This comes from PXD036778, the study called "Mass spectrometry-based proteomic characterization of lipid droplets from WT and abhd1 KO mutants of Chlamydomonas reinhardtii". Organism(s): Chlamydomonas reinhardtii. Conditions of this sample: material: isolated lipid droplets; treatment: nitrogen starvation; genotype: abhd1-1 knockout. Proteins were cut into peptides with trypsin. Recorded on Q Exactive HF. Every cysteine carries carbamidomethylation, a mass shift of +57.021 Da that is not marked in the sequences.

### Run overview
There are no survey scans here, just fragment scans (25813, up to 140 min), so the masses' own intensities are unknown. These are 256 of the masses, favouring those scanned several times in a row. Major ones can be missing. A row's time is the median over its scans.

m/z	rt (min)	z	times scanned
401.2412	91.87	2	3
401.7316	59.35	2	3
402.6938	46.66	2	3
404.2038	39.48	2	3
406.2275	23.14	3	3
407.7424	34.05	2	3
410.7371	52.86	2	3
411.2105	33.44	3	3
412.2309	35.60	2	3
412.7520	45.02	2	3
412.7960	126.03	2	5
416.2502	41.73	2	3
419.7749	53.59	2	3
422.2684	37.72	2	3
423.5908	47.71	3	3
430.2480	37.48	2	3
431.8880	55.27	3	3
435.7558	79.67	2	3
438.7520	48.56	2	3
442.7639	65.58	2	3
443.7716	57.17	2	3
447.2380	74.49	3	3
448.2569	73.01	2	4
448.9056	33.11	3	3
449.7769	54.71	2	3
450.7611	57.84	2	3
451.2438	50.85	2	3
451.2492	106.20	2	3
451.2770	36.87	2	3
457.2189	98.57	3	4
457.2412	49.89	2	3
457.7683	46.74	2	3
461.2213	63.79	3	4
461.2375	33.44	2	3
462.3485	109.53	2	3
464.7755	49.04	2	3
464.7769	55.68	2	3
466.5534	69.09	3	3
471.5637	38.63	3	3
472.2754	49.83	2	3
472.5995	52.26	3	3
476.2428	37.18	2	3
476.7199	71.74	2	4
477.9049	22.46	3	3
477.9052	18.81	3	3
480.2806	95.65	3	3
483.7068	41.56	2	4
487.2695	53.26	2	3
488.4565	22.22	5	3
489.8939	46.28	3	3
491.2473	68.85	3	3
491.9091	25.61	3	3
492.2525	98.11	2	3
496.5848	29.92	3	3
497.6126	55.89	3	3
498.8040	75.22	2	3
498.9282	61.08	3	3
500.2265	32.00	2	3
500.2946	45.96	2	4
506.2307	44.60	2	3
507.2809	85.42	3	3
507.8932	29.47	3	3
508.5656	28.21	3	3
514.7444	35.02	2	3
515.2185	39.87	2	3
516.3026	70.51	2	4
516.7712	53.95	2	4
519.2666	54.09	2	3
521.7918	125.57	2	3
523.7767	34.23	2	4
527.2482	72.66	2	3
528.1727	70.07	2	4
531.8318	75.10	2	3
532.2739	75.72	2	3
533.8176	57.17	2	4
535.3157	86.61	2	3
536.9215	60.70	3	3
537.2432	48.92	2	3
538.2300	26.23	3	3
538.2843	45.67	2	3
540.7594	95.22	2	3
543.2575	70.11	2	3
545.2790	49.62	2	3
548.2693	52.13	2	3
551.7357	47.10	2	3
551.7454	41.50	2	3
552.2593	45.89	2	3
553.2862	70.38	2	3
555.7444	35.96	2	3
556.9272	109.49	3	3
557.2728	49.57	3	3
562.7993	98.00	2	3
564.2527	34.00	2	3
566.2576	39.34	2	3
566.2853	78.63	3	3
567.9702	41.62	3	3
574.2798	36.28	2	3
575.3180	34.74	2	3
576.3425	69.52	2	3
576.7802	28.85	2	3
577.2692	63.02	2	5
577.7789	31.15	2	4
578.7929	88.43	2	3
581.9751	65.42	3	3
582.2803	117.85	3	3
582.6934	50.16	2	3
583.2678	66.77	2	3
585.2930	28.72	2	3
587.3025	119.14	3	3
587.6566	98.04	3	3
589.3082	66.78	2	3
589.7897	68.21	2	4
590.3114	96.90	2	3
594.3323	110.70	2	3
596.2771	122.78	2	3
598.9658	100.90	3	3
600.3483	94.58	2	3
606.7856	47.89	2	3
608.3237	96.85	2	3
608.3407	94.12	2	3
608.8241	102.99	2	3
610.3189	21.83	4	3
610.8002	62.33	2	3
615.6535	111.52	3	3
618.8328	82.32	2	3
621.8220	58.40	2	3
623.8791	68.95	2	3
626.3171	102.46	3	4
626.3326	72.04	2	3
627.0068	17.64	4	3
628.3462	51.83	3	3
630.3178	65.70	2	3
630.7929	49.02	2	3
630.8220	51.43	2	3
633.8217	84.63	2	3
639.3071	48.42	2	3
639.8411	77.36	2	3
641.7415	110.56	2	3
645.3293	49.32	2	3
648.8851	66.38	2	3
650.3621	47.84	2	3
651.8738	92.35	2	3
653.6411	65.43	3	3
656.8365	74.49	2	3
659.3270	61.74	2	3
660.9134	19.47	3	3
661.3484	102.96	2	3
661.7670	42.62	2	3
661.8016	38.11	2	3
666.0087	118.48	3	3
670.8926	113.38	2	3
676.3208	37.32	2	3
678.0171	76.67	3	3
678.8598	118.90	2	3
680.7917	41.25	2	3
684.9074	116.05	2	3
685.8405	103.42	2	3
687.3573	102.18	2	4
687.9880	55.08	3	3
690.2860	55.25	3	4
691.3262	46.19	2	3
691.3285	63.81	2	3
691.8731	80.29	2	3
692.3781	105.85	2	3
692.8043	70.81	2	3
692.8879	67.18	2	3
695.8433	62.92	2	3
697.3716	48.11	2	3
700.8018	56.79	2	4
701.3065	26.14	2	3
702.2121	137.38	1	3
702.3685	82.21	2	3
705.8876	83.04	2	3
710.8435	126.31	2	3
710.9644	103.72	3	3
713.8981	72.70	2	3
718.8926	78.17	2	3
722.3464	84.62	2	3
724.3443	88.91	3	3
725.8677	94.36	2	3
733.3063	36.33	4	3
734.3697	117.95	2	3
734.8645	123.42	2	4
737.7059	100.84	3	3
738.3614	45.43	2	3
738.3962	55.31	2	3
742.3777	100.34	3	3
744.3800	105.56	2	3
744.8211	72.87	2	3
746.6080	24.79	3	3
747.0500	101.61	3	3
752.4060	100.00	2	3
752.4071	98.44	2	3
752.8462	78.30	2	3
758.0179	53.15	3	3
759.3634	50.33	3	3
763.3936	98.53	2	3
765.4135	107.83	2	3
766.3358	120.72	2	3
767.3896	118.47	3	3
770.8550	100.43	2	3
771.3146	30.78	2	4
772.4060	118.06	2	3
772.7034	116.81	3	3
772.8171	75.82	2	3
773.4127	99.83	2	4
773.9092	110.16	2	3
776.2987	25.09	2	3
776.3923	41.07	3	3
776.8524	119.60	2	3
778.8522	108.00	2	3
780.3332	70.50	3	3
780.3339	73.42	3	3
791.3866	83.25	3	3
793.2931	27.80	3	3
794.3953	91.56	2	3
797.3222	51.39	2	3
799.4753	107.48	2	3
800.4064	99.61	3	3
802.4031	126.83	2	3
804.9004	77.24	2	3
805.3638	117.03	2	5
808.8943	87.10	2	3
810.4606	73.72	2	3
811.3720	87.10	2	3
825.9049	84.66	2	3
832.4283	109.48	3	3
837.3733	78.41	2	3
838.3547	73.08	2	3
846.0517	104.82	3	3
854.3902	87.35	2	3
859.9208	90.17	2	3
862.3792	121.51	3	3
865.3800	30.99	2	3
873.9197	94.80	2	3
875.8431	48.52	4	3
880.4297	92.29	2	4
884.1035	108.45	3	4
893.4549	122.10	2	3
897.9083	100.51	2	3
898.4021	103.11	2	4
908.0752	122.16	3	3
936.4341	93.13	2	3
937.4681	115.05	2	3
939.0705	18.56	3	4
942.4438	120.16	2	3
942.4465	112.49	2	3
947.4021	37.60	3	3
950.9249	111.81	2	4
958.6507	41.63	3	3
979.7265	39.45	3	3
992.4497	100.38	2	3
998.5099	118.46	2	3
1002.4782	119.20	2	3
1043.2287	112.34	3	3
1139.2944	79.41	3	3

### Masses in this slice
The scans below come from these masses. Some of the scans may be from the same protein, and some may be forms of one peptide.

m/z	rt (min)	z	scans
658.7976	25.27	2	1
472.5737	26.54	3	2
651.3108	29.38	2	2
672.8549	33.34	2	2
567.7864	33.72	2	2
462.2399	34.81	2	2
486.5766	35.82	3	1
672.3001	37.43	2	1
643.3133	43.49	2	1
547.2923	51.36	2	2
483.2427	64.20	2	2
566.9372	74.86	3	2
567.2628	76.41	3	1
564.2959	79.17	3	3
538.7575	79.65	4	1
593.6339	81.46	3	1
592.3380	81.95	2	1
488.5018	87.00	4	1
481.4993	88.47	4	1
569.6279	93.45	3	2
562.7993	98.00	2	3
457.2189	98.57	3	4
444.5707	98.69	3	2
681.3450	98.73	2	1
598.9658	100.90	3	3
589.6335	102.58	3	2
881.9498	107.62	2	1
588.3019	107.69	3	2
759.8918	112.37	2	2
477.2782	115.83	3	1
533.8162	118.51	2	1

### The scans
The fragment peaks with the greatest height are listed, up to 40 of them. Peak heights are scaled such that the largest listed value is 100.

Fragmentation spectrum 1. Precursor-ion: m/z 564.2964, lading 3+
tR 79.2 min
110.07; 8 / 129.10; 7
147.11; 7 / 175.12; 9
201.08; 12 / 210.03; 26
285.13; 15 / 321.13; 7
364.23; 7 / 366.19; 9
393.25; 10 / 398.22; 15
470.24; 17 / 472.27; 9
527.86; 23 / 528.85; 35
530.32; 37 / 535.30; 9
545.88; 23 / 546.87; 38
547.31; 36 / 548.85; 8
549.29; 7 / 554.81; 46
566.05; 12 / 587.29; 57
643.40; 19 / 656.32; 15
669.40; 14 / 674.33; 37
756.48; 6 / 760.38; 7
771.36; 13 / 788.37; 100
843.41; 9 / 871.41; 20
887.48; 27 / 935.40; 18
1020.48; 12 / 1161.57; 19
Fragment matches:
147.11  y(1) +K
393.25  y(3) +FV
643.40  y(5) +IH
756.48  y(6) +L
472.27  b(3) +RLW[+15.9949]
587.29  b(4) +D
674.33  b(5) +S
788.37  b(6) +N
935.40  b(7) +M[+15.9949]
1161.57  b(9) +LI
129.10  y(1)-H2O
656.32  b(5)-H2O
871.41  b(7)-CH4SO
760.38  a(6)
285.13  internal HF
364.23  internal LIH
398.22  internal IHF
110.07  imm. H
Putative peptide: RLW[+15.9949]DSNM[+15.9949]LIHFVK (leaning)
Source protein: Betaine lipid synthase (BTA1, Q6DN05), if the peptide is right

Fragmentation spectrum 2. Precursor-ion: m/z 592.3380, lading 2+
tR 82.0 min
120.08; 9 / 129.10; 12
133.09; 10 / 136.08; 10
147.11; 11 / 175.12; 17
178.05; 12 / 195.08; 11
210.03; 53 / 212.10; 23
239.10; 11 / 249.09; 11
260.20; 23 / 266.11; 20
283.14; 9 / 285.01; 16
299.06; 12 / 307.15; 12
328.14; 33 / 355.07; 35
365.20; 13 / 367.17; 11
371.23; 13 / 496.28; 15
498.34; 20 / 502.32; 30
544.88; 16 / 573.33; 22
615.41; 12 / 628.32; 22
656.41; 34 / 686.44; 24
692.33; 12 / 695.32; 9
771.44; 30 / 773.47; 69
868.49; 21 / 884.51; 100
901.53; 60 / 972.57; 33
Fragment matches:
147.11  y(1) +K
260.20  y(2) +L
502.32  y(4) +LE
615.41  y(5) +L
686.44  y(6) +A
773.47  y(7) +S
901.53  y(8) +Q
972.57  y(9) +A
212.10  b(2) +NP
283.14  b(3) +A
129.10  y(1)-H2O
371.23  y(3)-H2O
884.51  y(8)-NH3
195.08  b(2)-NH3
266.11  b(3)-NH3
Putative peptide: NPAQSALLELK (confident)
Source protein: Betaine lipid synthase (BTA1, Q6DN05)

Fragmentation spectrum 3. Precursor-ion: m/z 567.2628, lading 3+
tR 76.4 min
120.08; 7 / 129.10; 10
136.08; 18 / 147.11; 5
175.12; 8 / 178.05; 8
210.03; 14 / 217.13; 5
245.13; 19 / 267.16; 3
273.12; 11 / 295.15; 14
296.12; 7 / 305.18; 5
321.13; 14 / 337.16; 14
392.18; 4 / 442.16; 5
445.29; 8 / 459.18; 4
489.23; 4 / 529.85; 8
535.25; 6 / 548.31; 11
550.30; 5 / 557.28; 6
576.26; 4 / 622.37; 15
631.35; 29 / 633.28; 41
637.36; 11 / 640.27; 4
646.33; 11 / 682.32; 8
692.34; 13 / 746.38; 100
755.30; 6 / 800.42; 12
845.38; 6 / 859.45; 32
Fragment matches:
147.11  y(1) +K
305.18  y(3) +TG
692.34  y(6) +NCL
535.25  b(4)
682.32  b(5) +F
845.38  b(6) +Y
129.10  y(1)-H2O
136.08  imm. Y
Putative peptide: KQN[+0.9840]YFYYNCLTGK (leaning) / KQ[+0.9840]NYFYYNCLTGK (doubtful)
The peaks do not settle the modification site.
Source protein: Betaine lipid synthase (BTA1, Q6DN05)

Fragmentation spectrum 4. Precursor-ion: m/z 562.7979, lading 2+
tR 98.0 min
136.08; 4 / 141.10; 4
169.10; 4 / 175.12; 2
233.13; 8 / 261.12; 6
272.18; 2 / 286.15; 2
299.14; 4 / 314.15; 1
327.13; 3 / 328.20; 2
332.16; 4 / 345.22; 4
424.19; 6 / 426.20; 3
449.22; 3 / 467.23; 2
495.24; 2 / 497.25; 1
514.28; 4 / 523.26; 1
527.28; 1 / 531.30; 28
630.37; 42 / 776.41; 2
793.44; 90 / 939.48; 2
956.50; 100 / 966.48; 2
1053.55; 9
Fragment matches:
175.12  y(1) +R
345.22  y(3) +IG
531.30  y(4) +W
630.37  y(5) +V
793.44  y(6) +Y
956.50  y(7) +Y
1053.55  y(8) +P
527.28  y(8)^2
169.10  b(2) +AP
332.16  b(3) +Y
328.20  y(3)-NH3
514.28  y(4)-NH3
776.41  y(6)-NH3
939.48  y(7)-NH3
314.15  b(3)-H2O
141.10  a(2)
233.13  internal PY-CO
261.12  internal PY
286.15  internal VW
299.14  internal YY-CO
327.13  internal YY
424.19  internal PYY
426.20  internal YYV
449.22  internal YVW
523.26  internal PYYV
136.08  imm. Y
Putative peptide: APYYVWIGR (confident)
Source protein: Betaine lipid synthase (BTA1, Q6DN05)

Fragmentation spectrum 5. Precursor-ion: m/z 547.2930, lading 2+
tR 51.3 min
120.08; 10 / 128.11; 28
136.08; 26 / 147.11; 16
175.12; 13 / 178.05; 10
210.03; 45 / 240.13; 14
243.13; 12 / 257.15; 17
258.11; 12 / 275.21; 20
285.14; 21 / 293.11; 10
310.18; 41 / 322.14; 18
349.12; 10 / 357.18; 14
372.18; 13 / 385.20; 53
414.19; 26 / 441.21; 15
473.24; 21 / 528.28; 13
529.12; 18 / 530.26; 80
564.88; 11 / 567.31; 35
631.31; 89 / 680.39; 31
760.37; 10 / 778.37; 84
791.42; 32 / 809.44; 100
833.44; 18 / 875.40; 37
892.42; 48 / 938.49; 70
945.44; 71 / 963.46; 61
Fragment matches:
147.11  y(1) +K
275.21  y(2) +K
567.31  y(4) +YE
680.39  y(5) +L
809.44  y(6) +E
938.49  y(7) +E
285.14  b(2) +[+42.0106]-IE
414.19  b(3) +E
791.42  y(6)-H2O
128.11  a(1)
257.15  a(2)
372.18  internal EEL
136.08  imm. Y
Putative peptide: [+42.0106]-IEELYEKK (fairly confident)
Source protein: Betaine lipid synthase (BTA1, Q6DN05)

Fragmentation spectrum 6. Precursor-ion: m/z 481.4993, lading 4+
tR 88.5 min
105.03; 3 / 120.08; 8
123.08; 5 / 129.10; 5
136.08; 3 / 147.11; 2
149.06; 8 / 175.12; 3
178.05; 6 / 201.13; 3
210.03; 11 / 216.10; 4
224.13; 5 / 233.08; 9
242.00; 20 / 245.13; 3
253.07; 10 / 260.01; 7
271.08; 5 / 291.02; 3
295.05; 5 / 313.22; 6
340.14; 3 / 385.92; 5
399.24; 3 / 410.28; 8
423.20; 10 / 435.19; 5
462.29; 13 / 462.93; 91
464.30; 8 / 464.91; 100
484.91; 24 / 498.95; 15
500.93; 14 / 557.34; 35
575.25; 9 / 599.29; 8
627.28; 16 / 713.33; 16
Fragment matches:
147.11  y(1) +K
599.29  y(4) +FW[+31.9898]S
713.33  y(5) +N
627.28  y(10)^2
313.22  b(3) +KLA
410.28  b(4) +P
557.34  b(5) +F
129.10  y(1)-H2O
435.19  y(3)-NH3
575.25  y(9)-NH3^2
120.08  imm. F
Putative peptide: KLAPFLSQTSHNFW[+31.9898]SK (tentative)
Source protein: Betaine lipid synthase (BTA1, Q6DN05), if the peptide is right

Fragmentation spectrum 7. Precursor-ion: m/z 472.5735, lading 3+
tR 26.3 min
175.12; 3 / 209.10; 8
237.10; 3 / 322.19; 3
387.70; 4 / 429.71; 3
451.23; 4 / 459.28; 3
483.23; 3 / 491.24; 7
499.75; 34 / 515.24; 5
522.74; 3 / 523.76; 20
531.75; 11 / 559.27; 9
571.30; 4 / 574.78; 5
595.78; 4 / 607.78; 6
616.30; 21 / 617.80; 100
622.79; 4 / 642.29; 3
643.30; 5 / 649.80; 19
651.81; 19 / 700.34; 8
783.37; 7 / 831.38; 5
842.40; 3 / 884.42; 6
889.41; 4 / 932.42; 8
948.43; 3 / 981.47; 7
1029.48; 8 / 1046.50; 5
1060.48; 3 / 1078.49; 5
Fragment matches:
175.12  y(1) +R
459.28  y(3) +QR
1046.50  y(8)
523.76  y(8)^2
559.27  y(9)^2 +A
616.30  y(10)^2 +N
651.81  y(11)^2 +A
571.30  y(4)-NH3
700.34  y(5)-NH3
831.38  y(6)-NH3
932.42  y(7)-NH3
1029.48  y(8)-NH3
515.24  y(8)-NH3^2
607.78  y(10)-NH3^2
643.30  y(11)-NH3^2
Putative peptide: LANAPTMEEQRR (confident)
Source protein: Betaine lipid synthase (BTA1, Q6DN05)

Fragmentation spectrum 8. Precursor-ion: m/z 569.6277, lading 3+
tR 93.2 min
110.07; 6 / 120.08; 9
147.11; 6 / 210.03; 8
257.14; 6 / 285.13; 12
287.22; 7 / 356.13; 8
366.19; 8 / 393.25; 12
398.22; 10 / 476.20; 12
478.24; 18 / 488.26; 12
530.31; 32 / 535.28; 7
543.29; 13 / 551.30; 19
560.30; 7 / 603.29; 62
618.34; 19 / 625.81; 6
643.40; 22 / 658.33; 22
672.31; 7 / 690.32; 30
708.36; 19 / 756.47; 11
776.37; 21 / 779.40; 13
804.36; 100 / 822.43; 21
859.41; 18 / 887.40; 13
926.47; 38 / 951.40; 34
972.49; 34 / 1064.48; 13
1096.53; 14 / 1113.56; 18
Fragment matches:
147.11  y(1) +K
393.25  y(3) +FV
530.31  y(4) +H
643.40  y(5) +I
756.47  y(6) +L
488.26  b(3) +RLW[+31.9898]
603.29  b(4) +D
690.32  b(5) +S
804.36  b(6) +N
951.40  b(7) +M[+15.9949]
476.20  b(7)^2
1064.48  b(8) +L
257.14  y(4)-NH3^2
672.31  b(5)-H2O
887.40  b(7)-CH4SO
1113.56  b(9)-CH4SO
776.37  a(6)
285.13  internal HF
398.22  internal IHF
110.07  imm. H
120.08  imm. F
Putative peptide: RLW[+31.9898]DSNM[+15.9949]LIHFVK (fairly confident)
Source protein: Betaine lipid synthase (BTA1, Q6DN05)

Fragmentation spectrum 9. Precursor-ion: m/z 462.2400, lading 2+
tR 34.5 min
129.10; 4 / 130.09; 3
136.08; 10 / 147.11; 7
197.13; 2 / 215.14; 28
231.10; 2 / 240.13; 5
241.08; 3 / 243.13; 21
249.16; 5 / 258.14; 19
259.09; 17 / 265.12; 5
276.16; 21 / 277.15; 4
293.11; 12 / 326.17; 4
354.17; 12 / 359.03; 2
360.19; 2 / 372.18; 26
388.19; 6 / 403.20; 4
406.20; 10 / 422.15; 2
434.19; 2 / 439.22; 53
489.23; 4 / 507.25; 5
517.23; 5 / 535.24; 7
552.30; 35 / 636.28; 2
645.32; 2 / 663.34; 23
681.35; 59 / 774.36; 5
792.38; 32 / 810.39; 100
Fragment matches:
147.11  y(1) +K
276.16  y(2) +E
439.22  y(3) +Y
552.30  y(4) +L
681.35  y(5) +E
810.39  y(6) +E
243.13  b(2) +IE
372.18  b(3) +E
129.10  y(1)-H2O
130.09  y(1)-NH3
258.14  y(2)-H2O
663.34  y(5)-H2O
792.38  y(6)-H2O
354.17  b(3)-H2O
215.14  a(2)
231.10  internal EE-CO
241.08  internal EE-H2O
249.16  internal LY-CO
259.09  internal EE
265.12  internal YE-CO
277.15  internal LY
293.11  internal YE
388.19  internal ELY-H2O
406.20  internal ELY
535.24  internal EELY
136.08  imm. Y
Putative peptide: IEELYEK (confident)
Source protein: Betaine lipid synthase (BTA1, Q6DN05)

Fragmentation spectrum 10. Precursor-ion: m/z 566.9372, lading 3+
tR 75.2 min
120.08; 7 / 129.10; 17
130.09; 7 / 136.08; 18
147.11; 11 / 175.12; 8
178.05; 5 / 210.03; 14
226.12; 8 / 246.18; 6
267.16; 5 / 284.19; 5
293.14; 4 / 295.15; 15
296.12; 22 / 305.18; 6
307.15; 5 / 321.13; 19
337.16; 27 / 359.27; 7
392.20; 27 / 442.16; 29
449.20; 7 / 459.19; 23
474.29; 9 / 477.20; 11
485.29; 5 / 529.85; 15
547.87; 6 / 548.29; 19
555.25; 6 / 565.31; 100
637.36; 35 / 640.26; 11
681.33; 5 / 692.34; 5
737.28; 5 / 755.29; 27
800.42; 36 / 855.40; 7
Fragment matches:
147.11  y(1) +K
305.18  y(3) +TG
692.34  y(6) +NCL
855.40  y(7) +Y
681.33  b(5)
129.10  y(1)-H2O
130.09  y(1)-NH3
120.08  imm. F
136.08  imm. Y
Putative peptide: KQNYFYYNCLTGK (fairly confident)
Source protein: Betaine lipid synthase (BTA1, Q6DN05)

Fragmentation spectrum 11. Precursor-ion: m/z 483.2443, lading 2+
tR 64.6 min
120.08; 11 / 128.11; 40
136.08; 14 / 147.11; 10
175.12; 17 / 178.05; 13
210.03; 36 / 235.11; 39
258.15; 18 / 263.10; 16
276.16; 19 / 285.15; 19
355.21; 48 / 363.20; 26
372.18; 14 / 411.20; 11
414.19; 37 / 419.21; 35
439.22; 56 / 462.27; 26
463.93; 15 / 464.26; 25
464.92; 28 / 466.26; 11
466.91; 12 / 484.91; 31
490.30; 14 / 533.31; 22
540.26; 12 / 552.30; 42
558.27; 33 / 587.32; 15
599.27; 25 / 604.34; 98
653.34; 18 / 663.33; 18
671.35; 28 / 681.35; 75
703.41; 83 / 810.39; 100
Relative to scan 9, the neutral mass is about 42.01 Da heavier. Recurring here: scan 9's y(1), y(2), y(3), y(4), y(5) and y(6). Shifted by that mass: scan 9's b(2) to 285.15, b(3) to 414.19.
Fragment matches:
147.11  y(1) +K
276.16  y(2) +E
439.22  y(3) +Y
552.30  y(4) +L
681.35  y(5) +E
810.39  y(6) +E
285.15  b(2) +[+42.0106]-IE
414.19  b(3) +E
258.15  y(2)-H2O
663.33  y(5)-H2O
128.11  a(1)
372.18  internal EEL
136.08  imm. Y
Putative peptide: [+42.0106]-IEELYEK (fairly confident)
Source protein: Betaine lipid synthase (BTA1, Q6DN05)

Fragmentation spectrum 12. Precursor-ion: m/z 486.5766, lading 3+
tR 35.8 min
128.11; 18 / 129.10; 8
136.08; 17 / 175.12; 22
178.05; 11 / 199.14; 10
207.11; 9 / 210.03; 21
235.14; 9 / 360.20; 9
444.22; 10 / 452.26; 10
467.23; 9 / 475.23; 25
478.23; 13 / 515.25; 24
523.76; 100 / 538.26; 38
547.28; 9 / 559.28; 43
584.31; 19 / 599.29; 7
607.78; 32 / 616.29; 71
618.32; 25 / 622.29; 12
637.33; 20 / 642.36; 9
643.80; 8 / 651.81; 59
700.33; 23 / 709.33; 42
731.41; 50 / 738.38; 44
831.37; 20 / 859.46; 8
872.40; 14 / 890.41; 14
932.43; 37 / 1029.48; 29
Relative to scan 7, this peptide measures about 42.01 Da heavier. The peaks in common include scan 7's y(1), y(8)^2, y(9)^2, y(10)^2 and y(11)^2.
Fragment matches:
175.12  y(1) +R
475.23  y(7)^2
523.76  y(8)^2 +P
559.28  y(9)^2 +A
616.29  y(10)^2 +N
651.81  y(11)^2 +A
700.33  y(5)-NH3
831.37  y(6)-NH3
932.43  y(7)-NH3
1029.48  y(8)-NH3
515.25  y(8)-NH3^2
607.78  y(10)-NH3^2
128.11  a(1)
199.14  a(2)
Putative peptide: [+42.0106]-LANAPTMEEQRR (fairly confident)
Source protein: Betaine lipid synthase (BTA1, Q6DN05)

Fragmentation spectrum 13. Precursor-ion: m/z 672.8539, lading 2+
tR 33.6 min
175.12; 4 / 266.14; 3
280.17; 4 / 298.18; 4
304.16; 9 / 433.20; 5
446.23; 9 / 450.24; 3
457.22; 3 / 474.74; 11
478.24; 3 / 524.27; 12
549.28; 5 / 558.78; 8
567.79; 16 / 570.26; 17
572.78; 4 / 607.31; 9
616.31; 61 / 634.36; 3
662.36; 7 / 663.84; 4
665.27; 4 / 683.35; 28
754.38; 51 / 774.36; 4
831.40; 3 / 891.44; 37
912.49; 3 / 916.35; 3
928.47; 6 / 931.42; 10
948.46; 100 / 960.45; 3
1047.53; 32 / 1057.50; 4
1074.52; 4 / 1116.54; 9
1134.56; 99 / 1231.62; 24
Fragment matches:
175.12  y(1) +R
304.16  y(2) +E
433.20  y(3) +E
570.26  y(4) +H
683.35  y(5) +L
754.38  y(6) +A
891.44  y(7) +H
446.23  y(7)^2
948.46  y(8) +G
474.74  y(8)^2
1047.53  y(9) +V
524.27  y(9)^2
1134.56  y(10) +S
567.79  y(10)^2
1231.62  y(11) +P
616.31  y(11)^2
298.18  b(3) +LPS
662.36  b(7)
558.78  y(10)-H2O^2
607.31  y(11)-H2O^2
280.17  b(3)-H2O
634.36  a(7)
478.24  internal PSVGH
549.28  internal PSVGHA
Putative peptide: LPSVGHALHEER (confident)
Source protein: Betaine lipid synthase (BTA1, Q6DN05)

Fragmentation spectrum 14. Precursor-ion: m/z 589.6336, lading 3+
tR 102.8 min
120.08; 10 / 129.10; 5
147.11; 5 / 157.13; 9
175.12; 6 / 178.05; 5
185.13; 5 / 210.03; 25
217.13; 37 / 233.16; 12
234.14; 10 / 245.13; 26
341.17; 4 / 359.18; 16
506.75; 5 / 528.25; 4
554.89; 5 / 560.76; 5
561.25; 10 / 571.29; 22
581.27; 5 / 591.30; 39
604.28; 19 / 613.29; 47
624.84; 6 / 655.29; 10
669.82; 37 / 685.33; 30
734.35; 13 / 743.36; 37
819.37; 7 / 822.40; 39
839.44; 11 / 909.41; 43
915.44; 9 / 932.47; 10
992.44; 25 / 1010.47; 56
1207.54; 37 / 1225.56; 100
Fragment matches:
147.11  y(1) +K
234.14  y(2) +S
571.29  y(4) +FW[+3.9949]
685.33  y(5) +N
822.40  y(6) +H
909.41  y(7) +S
1010.47  y(8) +T
1225.56  y(10) +SQ
613.29  y(10)^2
669.82  y(11)^2 +L
743.36  y(12)^2 +F
185.13  b(2) +LA
129.10  y(1)-H2O
560.76  y(9)-H2O^2
561.25  y(9)-NH3^2
1207.54  y(10)-H2O
604.28  y(10)-H2O^2
734.35  y(12)-H2O^2
157.13  a(2)
217.13  internal PF-CO
245.13  internal PF
120.08  imm. F
Putative peptide: LAPFLSQTSHNFW[+3.9949]SK (fairly confident)
Source protein: Betaine lipid synthase (BTA1, Q6DN05)

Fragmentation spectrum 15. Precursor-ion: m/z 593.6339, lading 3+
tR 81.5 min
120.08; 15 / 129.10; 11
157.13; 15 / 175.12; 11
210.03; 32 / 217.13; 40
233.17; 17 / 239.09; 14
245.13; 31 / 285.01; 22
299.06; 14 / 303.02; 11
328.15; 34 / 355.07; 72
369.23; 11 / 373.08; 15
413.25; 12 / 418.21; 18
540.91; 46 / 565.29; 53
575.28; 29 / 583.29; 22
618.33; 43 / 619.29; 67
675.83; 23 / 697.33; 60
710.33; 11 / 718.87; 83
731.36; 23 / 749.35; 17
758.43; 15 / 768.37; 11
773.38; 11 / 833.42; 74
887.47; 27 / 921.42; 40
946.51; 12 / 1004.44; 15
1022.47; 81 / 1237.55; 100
Compared with scan 14, this peptide measures about 12.00 Da heavier. Shifted by that mass: scan 14's y(4) to 583.29, y(5) to 697.33, y(7) to 921.42, y(8) to 1022.47, y(10) to 1237.55.
Fragment matches:
583.29  y(4)
697.33  y(5) +N
921.42  y(7) +SH
1022.47  y(8) +T
1237.55  y(10) +SQ
619.29  y(10)^2
675.83  y(11)^2 +L
749.35  y(12)^2 +F
773.38  b(13)^2
129.10  y(1)-H2O
418.21  y(3)-H2O
157.13  a(2)
120.08  imm. F
Putative peptide: LAPFLSQTSHNFW[+15.9949]SK (leaning)
Source protein: Betaine lipid synthase (BTA1, Q6DN05), if the peptide is right

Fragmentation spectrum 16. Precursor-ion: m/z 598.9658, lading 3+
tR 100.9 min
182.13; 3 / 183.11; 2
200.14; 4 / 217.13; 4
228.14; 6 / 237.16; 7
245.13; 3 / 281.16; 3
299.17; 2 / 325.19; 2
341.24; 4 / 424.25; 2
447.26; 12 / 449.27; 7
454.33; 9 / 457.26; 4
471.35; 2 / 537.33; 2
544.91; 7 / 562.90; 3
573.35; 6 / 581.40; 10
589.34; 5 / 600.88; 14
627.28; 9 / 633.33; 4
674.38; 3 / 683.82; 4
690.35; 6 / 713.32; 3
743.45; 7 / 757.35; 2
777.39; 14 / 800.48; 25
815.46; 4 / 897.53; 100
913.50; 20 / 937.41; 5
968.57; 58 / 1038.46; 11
Fragment matches:
713.32  y(5)
937.41  y(7) +SH
1038.46  y(8) +T
627.28  y(10)^2 +SQ
683.82  y(11)^2 +L
757.35  y(12)^2 +F
Putative peptide: LAPFLSQTSHNFW[+31.9898]SK (doubtful)
Source protein: Betaine lipid synthase (BTA1, Q6DN05), if the peptide is right

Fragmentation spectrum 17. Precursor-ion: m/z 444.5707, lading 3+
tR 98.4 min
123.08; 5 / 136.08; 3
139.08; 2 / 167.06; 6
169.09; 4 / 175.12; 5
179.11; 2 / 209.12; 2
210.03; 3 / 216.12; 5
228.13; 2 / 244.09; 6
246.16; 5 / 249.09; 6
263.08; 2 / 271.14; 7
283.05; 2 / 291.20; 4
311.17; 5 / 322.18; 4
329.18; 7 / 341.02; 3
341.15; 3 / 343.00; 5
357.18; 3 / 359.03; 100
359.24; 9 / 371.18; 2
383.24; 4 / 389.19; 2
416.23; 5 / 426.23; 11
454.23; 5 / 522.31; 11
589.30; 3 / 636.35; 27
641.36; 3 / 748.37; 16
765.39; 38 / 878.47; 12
Fragment matches:
175.12  y(1) +R
246.16  y(2) +A
359.24  y(3) +I
522.31  y(4) +Y
636.35  y(5) +N
765.39  y(6) +E
878.47  y(7) +I
244.09  b(3) +ADG
357.18  b(4) +I
454.23  b(5) +P
748.37  y(6)-NH3
329.18  a(4)
136.08  imm. Y
Putative peptide: ADGIPIENYIAR (confident)
Source protein: Betaine lipid synthase (BTA1, Q6DN05)

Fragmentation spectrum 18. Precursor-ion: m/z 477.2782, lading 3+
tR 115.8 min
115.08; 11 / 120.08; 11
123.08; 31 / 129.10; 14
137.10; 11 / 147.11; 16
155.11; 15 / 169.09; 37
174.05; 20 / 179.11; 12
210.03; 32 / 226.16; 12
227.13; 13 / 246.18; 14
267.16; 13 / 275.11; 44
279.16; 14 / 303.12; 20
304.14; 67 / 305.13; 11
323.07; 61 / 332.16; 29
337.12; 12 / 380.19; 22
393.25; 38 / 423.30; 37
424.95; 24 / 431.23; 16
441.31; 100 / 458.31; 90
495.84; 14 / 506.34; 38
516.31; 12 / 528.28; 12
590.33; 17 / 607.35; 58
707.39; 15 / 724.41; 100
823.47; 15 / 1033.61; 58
Fragment matches:
147.11  y(1) +K
246.18  y(2) +V
393.25  y(3) +F
506.34  y(4) +L
724.41  y(5) +W[+31.9898]
823.47  y(6) +V
1033.61  y(8) +PL
607.35  b(6)
129.10  y(1)-H2O
707.39  y(5)-NH3
380.19  b(4)-NH3
590.33  b(6)-NH3
431.23  internal LVW[+31.9898]
528.28  internal PLVW[+31.9898]
120.08  imm. F
Putative peptide: NGPKPLVW[+31.9898]LFVK (fairly confident)
Source protein: Betaine lipid synthase (BTA1, Q6DN05)

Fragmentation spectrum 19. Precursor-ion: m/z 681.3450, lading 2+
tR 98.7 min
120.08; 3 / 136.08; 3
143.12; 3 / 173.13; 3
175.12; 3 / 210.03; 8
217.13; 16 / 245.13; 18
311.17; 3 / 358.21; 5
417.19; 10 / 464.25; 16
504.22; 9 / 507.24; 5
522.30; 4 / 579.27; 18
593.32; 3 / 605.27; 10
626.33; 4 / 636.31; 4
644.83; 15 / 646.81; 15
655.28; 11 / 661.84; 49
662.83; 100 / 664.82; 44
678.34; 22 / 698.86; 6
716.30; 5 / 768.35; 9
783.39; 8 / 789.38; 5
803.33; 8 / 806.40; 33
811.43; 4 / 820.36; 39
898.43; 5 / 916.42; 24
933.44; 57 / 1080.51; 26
Against scan 14, this peptide measures about 405.20 Da lighter. Moved by the same mass: that scan's y(6) to 417.19 (y(3) here), y(8) to 605.27 (y(5) here), y(10) to 820.36 (y(7) here).
Fragment matches:
417.19  y(3) +HNF
504.22  y(4) +S
605.27  y(5) +T
820.36  y(7) +SQ
933.44  y(8) +L
1080.51  y(9) +F
716.30  y(6)-NH3
803.33  y(7)-NH3
916.42  y(8)-NH3
358.21  internal PFL
120.08  imm. F
Putative peptide: LAPFLSQTSHNF (confident)
Source protein: Betaine lipid synthase (BTA1, Q6DN05)

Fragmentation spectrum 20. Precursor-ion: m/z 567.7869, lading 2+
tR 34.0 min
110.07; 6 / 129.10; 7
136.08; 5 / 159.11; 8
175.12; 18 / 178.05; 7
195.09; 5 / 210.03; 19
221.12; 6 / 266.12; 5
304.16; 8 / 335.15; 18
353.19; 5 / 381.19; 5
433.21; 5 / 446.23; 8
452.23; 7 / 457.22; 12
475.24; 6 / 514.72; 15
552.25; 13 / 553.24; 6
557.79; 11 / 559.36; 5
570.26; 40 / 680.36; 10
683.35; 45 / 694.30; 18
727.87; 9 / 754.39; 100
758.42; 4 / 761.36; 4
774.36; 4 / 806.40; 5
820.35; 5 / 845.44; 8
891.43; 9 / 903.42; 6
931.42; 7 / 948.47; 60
Compared with scan 13, this peptide measures about 210.13 Da lighter. Recurring here: that scan's y(2), y(3), y(4), y(5), y(6), y(7), y(7)^2 and y(8). Shifted by that mass: scan 13's b(7) to 452.23 (b(5) here).
Fragment matches:
175.12  y(1) +R
304.16  y(2) +E
433.21  y(3) +E
570.26  y(4) +H
683.35  y(5) +L
754.39  y(6) +A
891.43  y(7) +H
446.23  y(7)^2
948.47  y(8) +G
381.19  b(4)
452.23  b(5) +A
552.25  y(4)-H2O
553.24  y(4)-NH3
159.11  a(2)
353.19  a(4)
195.09  internal GH
266.12  internal GHA
110.07  imm. H
Putative peptide: SVGHALHEER (confident)
Source protein: Betaine lipid synthase (BTA1, Q6DN05)

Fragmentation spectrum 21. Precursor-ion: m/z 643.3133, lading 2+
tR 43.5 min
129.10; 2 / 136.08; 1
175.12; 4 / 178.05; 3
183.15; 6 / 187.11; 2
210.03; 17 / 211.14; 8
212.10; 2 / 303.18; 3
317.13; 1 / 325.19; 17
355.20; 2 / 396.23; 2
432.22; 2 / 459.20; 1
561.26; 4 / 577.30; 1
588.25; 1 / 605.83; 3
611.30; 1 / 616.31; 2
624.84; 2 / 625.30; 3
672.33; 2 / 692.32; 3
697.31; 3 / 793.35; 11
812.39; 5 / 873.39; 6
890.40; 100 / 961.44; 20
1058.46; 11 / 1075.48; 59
Fragment matches:
175.12  y(1) +R
303.18  y(2) +Q
432.22  y(3) +E
561.26  y(4) +E
793.35  y(6) +TM
890.40  y(7) +P
961.44  y(8) +A
1075.48  y(9) +N
211.14  b(2) +[+26.0157]-LA
325.19  b(3) +N
396.23  b(4) +A
1058.46  y(9)-NH3
577.30  b(6)-NH3
183.15  a(2)
Putative peptide: [+26.0157]-LANAPTMEEQR (leaning)
Source protein: Betaine lipid synthase (BTA1, Q6DN05), if the peptide is right

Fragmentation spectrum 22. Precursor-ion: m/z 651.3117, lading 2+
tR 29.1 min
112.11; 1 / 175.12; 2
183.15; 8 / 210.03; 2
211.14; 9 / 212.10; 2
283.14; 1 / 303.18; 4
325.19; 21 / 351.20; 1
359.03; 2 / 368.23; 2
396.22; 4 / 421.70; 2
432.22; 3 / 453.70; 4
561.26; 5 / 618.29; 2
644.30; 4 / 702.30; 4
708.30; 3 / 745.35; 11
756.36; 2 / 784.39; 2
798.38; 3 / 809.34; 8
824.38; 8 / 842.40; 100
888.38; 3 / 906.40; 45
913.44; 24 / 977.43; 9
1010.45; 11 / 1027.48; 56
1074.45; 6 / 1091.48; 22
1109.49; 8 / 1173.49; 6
Fragment matches:
175.12  y(1) +R
303.18  y(2) +Q
432.22  y(3) +E
561.26  y(4) +E
708.30  y(5) +M[+15.9949]
809.34  y(6) +T
906.40  y(7) +P
453.70  y(7)^2
977.43  y(8) +A
1091.48  y(9) +N
211.14  b(2) +[+26.0157]-LA
325.19  b(3) +N
396.22  b(4) +A
644.30  y(5)-CH4SO
745.35  y(6)-CH4SO
842.40  y(7)-CH4SO
888.38  y(7)-H2O
421.70  y(7)-CH4SO^2
913.44  y(8)-CH4SO
1027.48  y(9)-CH4SO
1074.45  y(9)-NH3
1109.49  b(10)-H2O
112.11  a(1)
183.15  a(2)
368.23  a(4)
283.14  internal NAP
Putative peptide: [+26.0157]-LANAPTM[+15.9949]EEQR (fairly confident)
Source protein: Betaine lipid synthase (BTA1, Q6DN05)

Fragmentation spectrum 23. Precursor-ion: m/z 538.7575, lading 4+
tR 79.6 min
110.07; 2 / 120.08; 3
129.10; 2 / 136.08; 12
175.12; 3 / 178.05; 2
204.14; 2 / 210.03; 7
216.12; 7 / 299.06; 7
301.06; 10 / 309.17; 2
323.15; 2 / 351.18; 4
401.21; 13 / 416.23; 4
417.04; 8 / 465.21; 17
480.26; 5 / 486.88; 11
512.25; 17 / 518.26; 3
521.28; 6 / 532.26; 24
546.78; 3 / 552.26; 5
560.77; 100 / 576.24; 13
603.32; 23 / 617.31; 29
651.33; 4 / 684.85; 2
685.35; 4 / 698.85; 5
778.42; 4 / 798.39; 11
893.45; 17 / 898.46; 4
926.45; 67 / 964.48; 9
Fragment matches:
204.14  y(2) +GK
465.21  y(5) +GGM[+15.9949]
651.33  b(4)
798.39  b(5) +F
926.45  b(6) +Q
532.26  b(7)^2 +H
560.77  b(8)^2 +G
617.31  b(9)^2 +L
698.85  b(10)^2 +Y
129.10  y(1)-H2O
401.21  y(5)-CH4SO
576.24  y(6)-NH3
552.26  b(8)-NH3^2
898.46  a(6)
323.15  internal QHG
110.07  imm. H
120.08  imm. F
136.08  imm. Y
Putative peptide: RLW[+31.9898]YFQHGLYYQGGM[+15.9949]GK (fairly confident)
Source protein: Betaine lipid synthase (BTA1, Q6DN05)

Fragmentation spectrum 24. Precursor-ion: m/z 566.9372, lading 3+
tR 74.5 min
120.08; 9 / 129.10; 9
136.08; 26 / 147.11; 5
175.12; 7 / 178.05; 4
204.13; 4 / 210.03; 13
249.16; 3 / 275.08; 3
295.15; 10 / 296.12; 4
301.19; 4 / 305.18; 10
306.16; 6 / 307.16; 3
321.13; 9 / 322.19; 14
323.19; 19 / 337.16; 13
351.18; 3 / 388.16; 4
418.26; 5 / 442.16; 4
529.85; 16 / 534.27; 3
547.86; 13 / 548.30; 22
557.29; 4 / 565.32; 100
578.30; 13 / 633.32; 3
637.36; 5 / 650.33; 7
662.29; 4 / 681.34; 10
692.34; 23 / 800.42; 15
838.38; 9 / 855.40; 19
The same precursor as scan 10. The peaks in common include scan 10's b(5), y(1), y(3), y(6) and y(7).
Fragment matches:
147.11  y(1) +K
204.13  y(2) +G
305.18  y(3) +T
418.26  y(4) +L
578.30  y(5) +C
692.34  y(6) +N
855.40  y(7) +Y
534.27  b(4)
681.34  b(5) +F
129.10  y(1)-H2O
838.38  y(7)-NH3
388.16  internal NCL
120.08  imm. F
136.08  imm. Y
Putative peptide: KQNYFYYNCLTGK (confident)
Source protein: Betaine lipid synthase (BTA1, Q6DN05)

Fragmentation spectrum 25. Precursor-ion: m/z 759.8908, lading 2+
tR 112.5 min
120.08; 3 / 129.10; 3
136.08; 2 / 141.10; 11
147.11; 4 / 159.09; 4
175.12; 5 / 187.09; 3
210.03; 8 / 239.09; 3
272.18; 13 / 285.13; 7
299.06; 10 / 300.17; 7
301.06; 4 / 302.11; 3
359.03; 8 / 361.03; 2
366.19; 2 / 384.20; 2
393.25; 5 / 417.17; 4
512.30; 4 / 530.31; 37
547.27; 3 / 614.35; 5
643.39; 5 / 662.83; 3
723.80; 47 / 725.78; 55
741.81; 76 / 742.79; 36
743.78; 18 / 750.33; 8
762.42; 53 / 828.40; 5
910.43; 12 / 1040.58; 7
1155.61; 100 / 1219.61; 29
Against scan 8, this peptide measures about 188.09 Da lighter. Recurring here: scan 8's y(1), y(3), y(4) and y(5). Moved by the same mass: that scan's b(3) to 300.17 (b(2) here).
Fragment matches:
147.11  y(1) +K
393.25  y(3) +FV
530.31  y(4) +H
643.39  y(5) +I
1219.61  y(10)
300.17  b(2) +LW
129.10  y(1)-H2O
512.30  y(4)-H2O
1155.61  y(10)-CH4SO
272.18  a(2)
120.08  imm. F
159.09  imm. W
Putative peptide: LWDSNM[+15.9949]LIHFVK (fairly confident)
Source protein: Betaine lipid synthase (BTA1, Q6DN05)

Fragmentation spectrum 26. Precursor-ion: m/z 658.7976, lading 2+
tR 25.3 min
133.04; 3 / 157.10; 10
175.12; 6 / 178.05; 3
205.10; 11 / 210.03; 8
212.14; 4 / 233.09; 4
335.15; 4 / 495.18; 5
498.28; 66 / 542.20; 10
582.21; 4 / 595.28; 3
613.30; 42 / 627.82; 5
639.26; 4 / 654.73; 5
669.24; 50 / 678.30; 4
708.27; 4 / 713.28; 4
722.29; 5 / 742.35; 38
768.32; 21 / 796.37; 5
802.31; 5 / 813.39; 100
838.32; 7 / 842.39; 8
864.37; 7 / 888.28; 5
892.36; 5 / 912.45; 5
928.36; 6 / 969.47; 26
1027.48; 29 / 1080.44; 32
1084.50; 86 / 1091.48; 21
Fragment matches:
175.12  y(1) +R
498.28  y(4) +SHV
613.30  y(5) +N[+0.9840]
742.35  y(6) +E
813.39  y(7) +A
912.45  y(8) +V
969.47  y(9) +G
1084.50  y(10) +D
233.09  b(2) +TM
796.37  y(7)-NH3
205.10  a(2)
157.10  internal GV
Putative peptide: TMDGVAEN[+0.9840]SHVR (confident)
Source protein: Betaine lipid synthase (BTA1, Q6DN05)

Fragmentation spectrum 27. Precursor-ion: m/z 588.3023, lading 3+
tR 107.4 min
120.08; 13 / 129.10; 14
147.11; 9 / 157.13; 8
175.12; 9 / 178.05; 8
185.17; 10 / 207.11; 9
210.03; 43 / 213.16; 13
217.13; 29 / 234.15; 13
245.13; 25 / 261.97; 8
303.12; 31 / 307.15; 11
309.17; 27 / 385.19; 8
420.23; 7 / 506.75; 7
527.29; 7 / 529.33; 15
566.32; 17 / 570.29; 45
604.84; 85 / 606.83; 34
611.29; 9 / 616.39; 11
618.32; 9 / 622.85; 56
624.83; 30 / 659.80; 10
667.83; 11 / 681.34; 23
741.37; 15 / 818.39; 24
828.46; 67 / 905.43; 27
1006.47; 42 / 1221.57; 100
Relative to scan 14, this peptide measures about 3.99 Da lighter. Recurring here: that scan's y(1) and y(2). Shifted by that mass: that scan's y(5) to 681.34, y(6) to 818.39, y(7) to 905.43, y(8) to 1006.47, y(10) to 1221.57.
Fragment matches:
147.11  y(1) +K
234.15  y(2) +S
420.23  y(3) +W
681.34  y(5) +NF
818.39  y(6) +H
905.43  y(7) +S
1006.47  y(8) +T
1221.57  y(10) +SQ
611.29  y(10)^2
667.83  y(11)^2 +L
741.37  y(12)^2 +F
129.10  y(1)-H2O
157.13  a(2)
120.08  imm. F
Putative peptide: LAPFLSQTSHNFWSK (confident)
Source protein: Betaine lipid synthase (BTA1, Q6DN05)

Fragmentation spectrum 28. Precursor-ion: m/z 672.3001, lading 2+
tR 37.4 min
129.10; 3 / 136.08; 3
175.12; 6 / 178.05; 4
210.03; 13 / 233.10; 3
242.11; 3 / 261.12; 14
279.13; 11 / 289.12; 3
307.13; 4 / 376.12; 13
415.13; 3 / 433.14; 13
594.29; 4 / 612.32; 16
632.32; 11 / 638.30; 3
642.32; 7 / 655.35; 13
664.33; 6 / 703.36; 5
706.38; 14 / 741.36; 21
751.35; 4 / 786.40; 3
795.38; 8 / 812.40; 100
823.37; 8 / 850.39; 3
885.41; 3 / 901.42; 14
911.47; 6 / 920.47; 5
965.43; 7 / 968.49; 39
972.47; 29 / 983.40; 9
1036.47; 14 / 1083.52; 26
Fragment matches:
175.12  y(1) +R
612.32  y(5)
741.36  y(6) +E
812.40  y(7) +A
911.47  y(8) +V
968.49  y(9) +G
1083.52  y(10) +D
376.12  b(3) +[+27.9949]-TMD
433.14  b(4) +G
795.38  y(7)-NH3
415.13  b(4)-H2O
233.10  a(2)
Putative peptide: [+27.9949]-TMDGVAENSHVR (fairly confident)
Source protein: Betaine lipid synthase (BTA1, Q6DN05)

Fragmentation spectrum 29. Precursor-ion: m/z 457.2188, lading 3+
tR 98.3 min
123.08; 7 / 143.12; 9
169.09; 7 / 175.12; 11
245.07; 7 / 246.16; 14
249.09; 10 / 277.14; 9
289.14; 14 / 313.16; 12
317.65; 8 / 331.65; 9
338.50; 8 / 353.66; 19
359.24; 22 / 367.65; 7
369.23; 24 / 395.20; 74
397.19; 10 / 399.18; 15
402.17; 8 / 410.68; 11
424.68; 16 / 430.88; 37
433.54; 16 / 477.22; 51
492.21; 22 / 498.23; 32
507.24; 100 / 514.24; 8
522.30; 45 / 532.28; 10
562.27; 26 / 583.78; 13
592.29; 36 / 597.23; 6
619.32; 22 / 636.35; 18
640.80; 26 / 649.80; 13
Compared with scan 17, the neutral mass is about 37.94 Da heavier. Shared peaks include scan 17's y(1), y(2), y(3), y(4) and y(5).
Fragment matches:
175.12  y(1) +R
246.16  y(2) +A
359.24  y(3) +I
522.30  y(4) +Y
636.35  y(5) +N
402.17  y(6)^2 +E[+37.9469]
507.24  y(8)^2 +PI
592.29  y(10)^2 +GI
395.20  y(10)^3
649.80  y(11)^2 +D
433.54  y(11)^3
619.32  y(5)-NH3
498.23  y(8)-H2O^2
583.78  y(10)-NH3^2
640.80  y(11)-H2O^2
Putative peptide: ADGIPIENYIAR and a calcium ion in place of two protons (+37.947 Da), position not fixed by the fragments (fairly confident)
Source protein: Betaine lipid synthase (BTA1, Q6DN05)

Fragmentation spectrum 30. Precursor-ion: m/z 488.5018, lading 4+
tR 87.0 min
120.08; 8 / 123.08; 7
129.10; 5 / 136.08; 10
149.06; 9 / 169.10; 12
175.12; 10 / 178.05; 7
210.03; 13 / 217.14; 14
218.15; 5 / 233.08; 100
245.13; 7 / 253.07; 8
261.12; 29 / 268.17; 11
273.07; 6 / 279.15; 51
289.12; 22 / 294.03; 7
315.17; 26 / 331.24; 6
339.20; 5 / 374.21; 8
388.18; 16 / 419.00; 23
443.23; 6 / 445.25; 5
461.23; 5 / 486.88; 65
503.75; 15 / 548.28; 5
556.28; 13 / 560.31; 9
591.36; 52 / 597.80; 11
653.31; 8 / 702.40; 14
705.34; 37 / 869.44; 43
Fragment matches:
175.12  y(1) +R
869.44  y(6)
503.75  y(7)^2 +H
597.80  y(9)^2 +TS
705.34  y(11)^2 +SQ
653.31  y(10)-NH3^2
120.08  imm. F
Putative peptide: LAPFLSQTSHNFW[+31.9898]SKR (doubtful)
Source protein: Betaine lipid synthase (BTA1, Q6DN05), if the peptide is right

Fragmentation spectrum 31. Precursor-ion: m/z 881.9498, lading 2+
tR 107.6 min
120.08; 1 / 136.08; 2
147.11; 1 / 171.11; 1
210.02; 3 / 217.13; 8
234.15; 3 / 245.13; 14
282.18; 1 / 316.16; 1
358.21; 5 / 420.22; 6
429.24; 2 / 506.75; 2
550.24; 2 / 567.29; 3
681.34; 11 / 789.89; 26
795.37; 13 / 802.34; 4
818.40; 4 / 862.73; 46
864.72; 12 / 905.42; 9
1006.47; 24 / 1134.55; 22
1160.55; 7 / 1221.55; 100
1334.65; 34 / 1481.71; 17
Same neutral mass as scan 27, at another charge and at about the same time. Recurring here: scan 27's y(1), y(2), y(3), y(5), y(6), y(7), y(8) and y(10).
Fragment matches:
147.11  y(1) +K
234.15  y(2) +S
420.22  y(3) +W
567.29  y(4) +F
681.34  y(5) +N
818.40  y(6) +H
905.42  y(7) +S
1006.47  y(8) +T
1134.55  y(9) +Q
1221.55  y(10) +S
1334.65  y(11) +L
1481.71  y(12) +F
789.89  y(13)^2 +P
282.18  b(3) +LAP
429.24  b(4) +F
217.13  internal PF-CO
245.13  internal PF
316.16  internal APF
358.21  internal PFL
120.08  imm. F
Putative peptide: LAPFLSQTSHNFWSK (confident)
Source protein: Betaine lipid synthase (BTA1, Q6DN05)

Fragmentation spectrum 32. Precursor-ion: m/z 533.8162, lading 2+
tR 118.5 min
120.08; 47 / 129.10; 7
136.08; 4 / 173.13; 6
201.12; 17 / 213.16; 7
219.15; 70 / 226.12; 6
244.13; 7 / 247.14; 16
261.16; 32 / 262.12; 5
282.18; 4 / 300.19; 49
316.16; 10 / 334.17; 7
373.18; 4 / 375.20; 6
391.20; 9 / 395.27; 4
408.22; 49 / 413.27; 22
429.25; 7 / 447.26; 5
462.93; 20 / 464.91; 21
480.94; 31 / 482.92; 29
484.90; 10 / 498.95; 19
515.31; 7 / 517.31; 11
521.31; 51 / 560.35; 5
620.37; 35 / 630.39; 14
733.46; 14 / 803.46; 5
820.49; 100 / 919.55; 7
Fragment matches:
261.16  y(2) +NK
408.22  y(3) +F
521.31  y(4) +L
620.37  y(5) +V
733.46  y(6) +L
820.49  y(7) +S
919.55  y(8) +V
247.14  b(2) +FV
334.17  b(3) +S
447.26  b(4) +L
129.10  y(1)-H2O
244.13  y(2)-NH3
391.20  y(3)-NH3
803.46  y(7)-NH3
316.16  b(3)-H2O
429.25  b(4)-H2O
219.15  a(2)
173.13  internal SL-CO
201.12  internal SL
213.16  internal LV
262.12  internal FN
282.18  internal VSL-H2O
300.19  internal VSL
375.20  internal LFN
413.27  internal SLVL
120.08  imm. F
Putative peptide: FVSLVLFNK (confident)
Source protein: Betaine lipid synthase (BTA1, Q6DN05)

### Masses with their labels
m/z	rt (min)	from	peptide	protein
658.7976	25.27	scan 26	TMDGVAEN[+0.9840]SHVR	BTA1
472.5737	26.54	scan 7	LANAPTMEEQRR	BTA1
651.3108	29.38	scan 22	[+26.0157]-LANAPTM[+15.9949]EEQR	BTA1
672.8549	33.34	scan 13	LPSVGHALHEER	BTA1
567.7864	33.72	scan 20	SVGHALHEER	BTA1
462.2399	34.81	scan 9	IEELYEK	BTA1
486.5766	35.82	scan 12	[+42.0106]-LANAPTMEEQRR	BTA1
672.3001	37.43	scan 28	[+27.9949]-TMDGVAENSHVR	BTA1
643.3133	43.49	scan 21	[+26.0157]-LANAPTMEEQR (uncertain)	BTA1, if the peptide is right
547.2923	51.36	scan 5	[+42.0106]-IEELYEKK	BTA1
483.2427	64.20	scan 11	[+42.0106]-IEELYEK	BTA1
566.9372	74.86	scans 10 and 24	KQNYFYYNCLTGK	BTA1
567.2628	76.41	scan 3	KQN[+0.9840]YFYYNCLTGK (site uncertain)	BTA1
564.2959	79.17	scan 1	RLW[+15.9949]DSNM[+15.9949]LIHFVK (uncertain)	BTA1, if the peptide is right
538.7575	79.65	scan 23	RLW[+31.9898]YFQHGLYYQGGM[+15.9949]GK	BTA1
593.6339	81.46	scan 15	LAPFLSQTSHNFW[+15.9949]SK (uncertain)	BTA1, if the peptide is right
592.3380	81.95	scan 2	NPAQSALLELK	BTA1
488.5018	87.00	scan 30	LAPFLSQTSHNFW[+31.9898]SKR (only a guess)	BTA1, if the peptide is right
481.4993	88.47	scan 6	KLAPFLSQTSHNFW[+31.9898]SK (only a guess)	BTA1, if the peptide is right
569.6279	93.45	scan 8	RLW[+31.9898]DSNM[+15.9949]LIHFVK	BTA1
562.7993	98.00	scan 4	APYYVWIGR	BTA1
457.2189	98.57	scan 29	ADGIPIENYIAR plus a calcium ion in place of two protons (+37.947 Da), site not determined	BTA1
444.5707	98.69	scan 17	ADGIPIENYIAR	BTA1
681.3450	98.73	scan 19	LAPFLSQTSHNF	BTA1
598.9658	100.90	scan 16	LAPFLSQTSHNFW[+31.9898]SK (only a guess)	BTA1, if the peptide is right
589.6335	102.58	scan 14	LAPFLSQTSHNFW[+3.9949]SK	BTA1
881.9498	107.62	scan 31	LAPFLSQTSHNFWSK	BTA1
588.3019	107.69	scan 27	LAPFLSQTSHNFWSK	BTA1
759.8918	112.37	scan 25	LWDSNM[+15.9949]LIHFVK	BTA1
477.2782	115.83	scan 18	NGPKPLVW[+31.9898]LFVK	BTA1
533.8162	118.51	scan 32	FVSLVLFNK	BTA1

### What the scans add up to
- Scans 2, 3, 4, 5, 7, 8, 9, 10, 11, 12, 13, 14, 17, 18, 19, 20, 22, 23, 24, 25, 26, 27, 28, 29, 31 and 32: 18 peptides of Betaine lipid synthase (BTA1, Q6DN05). These scans cover residues 261-281, 343-353, 377-416, 437-481 and 500-536 of its 666 residues. Scans 1, 6, 15, 16, 21 and 30 may belong here too.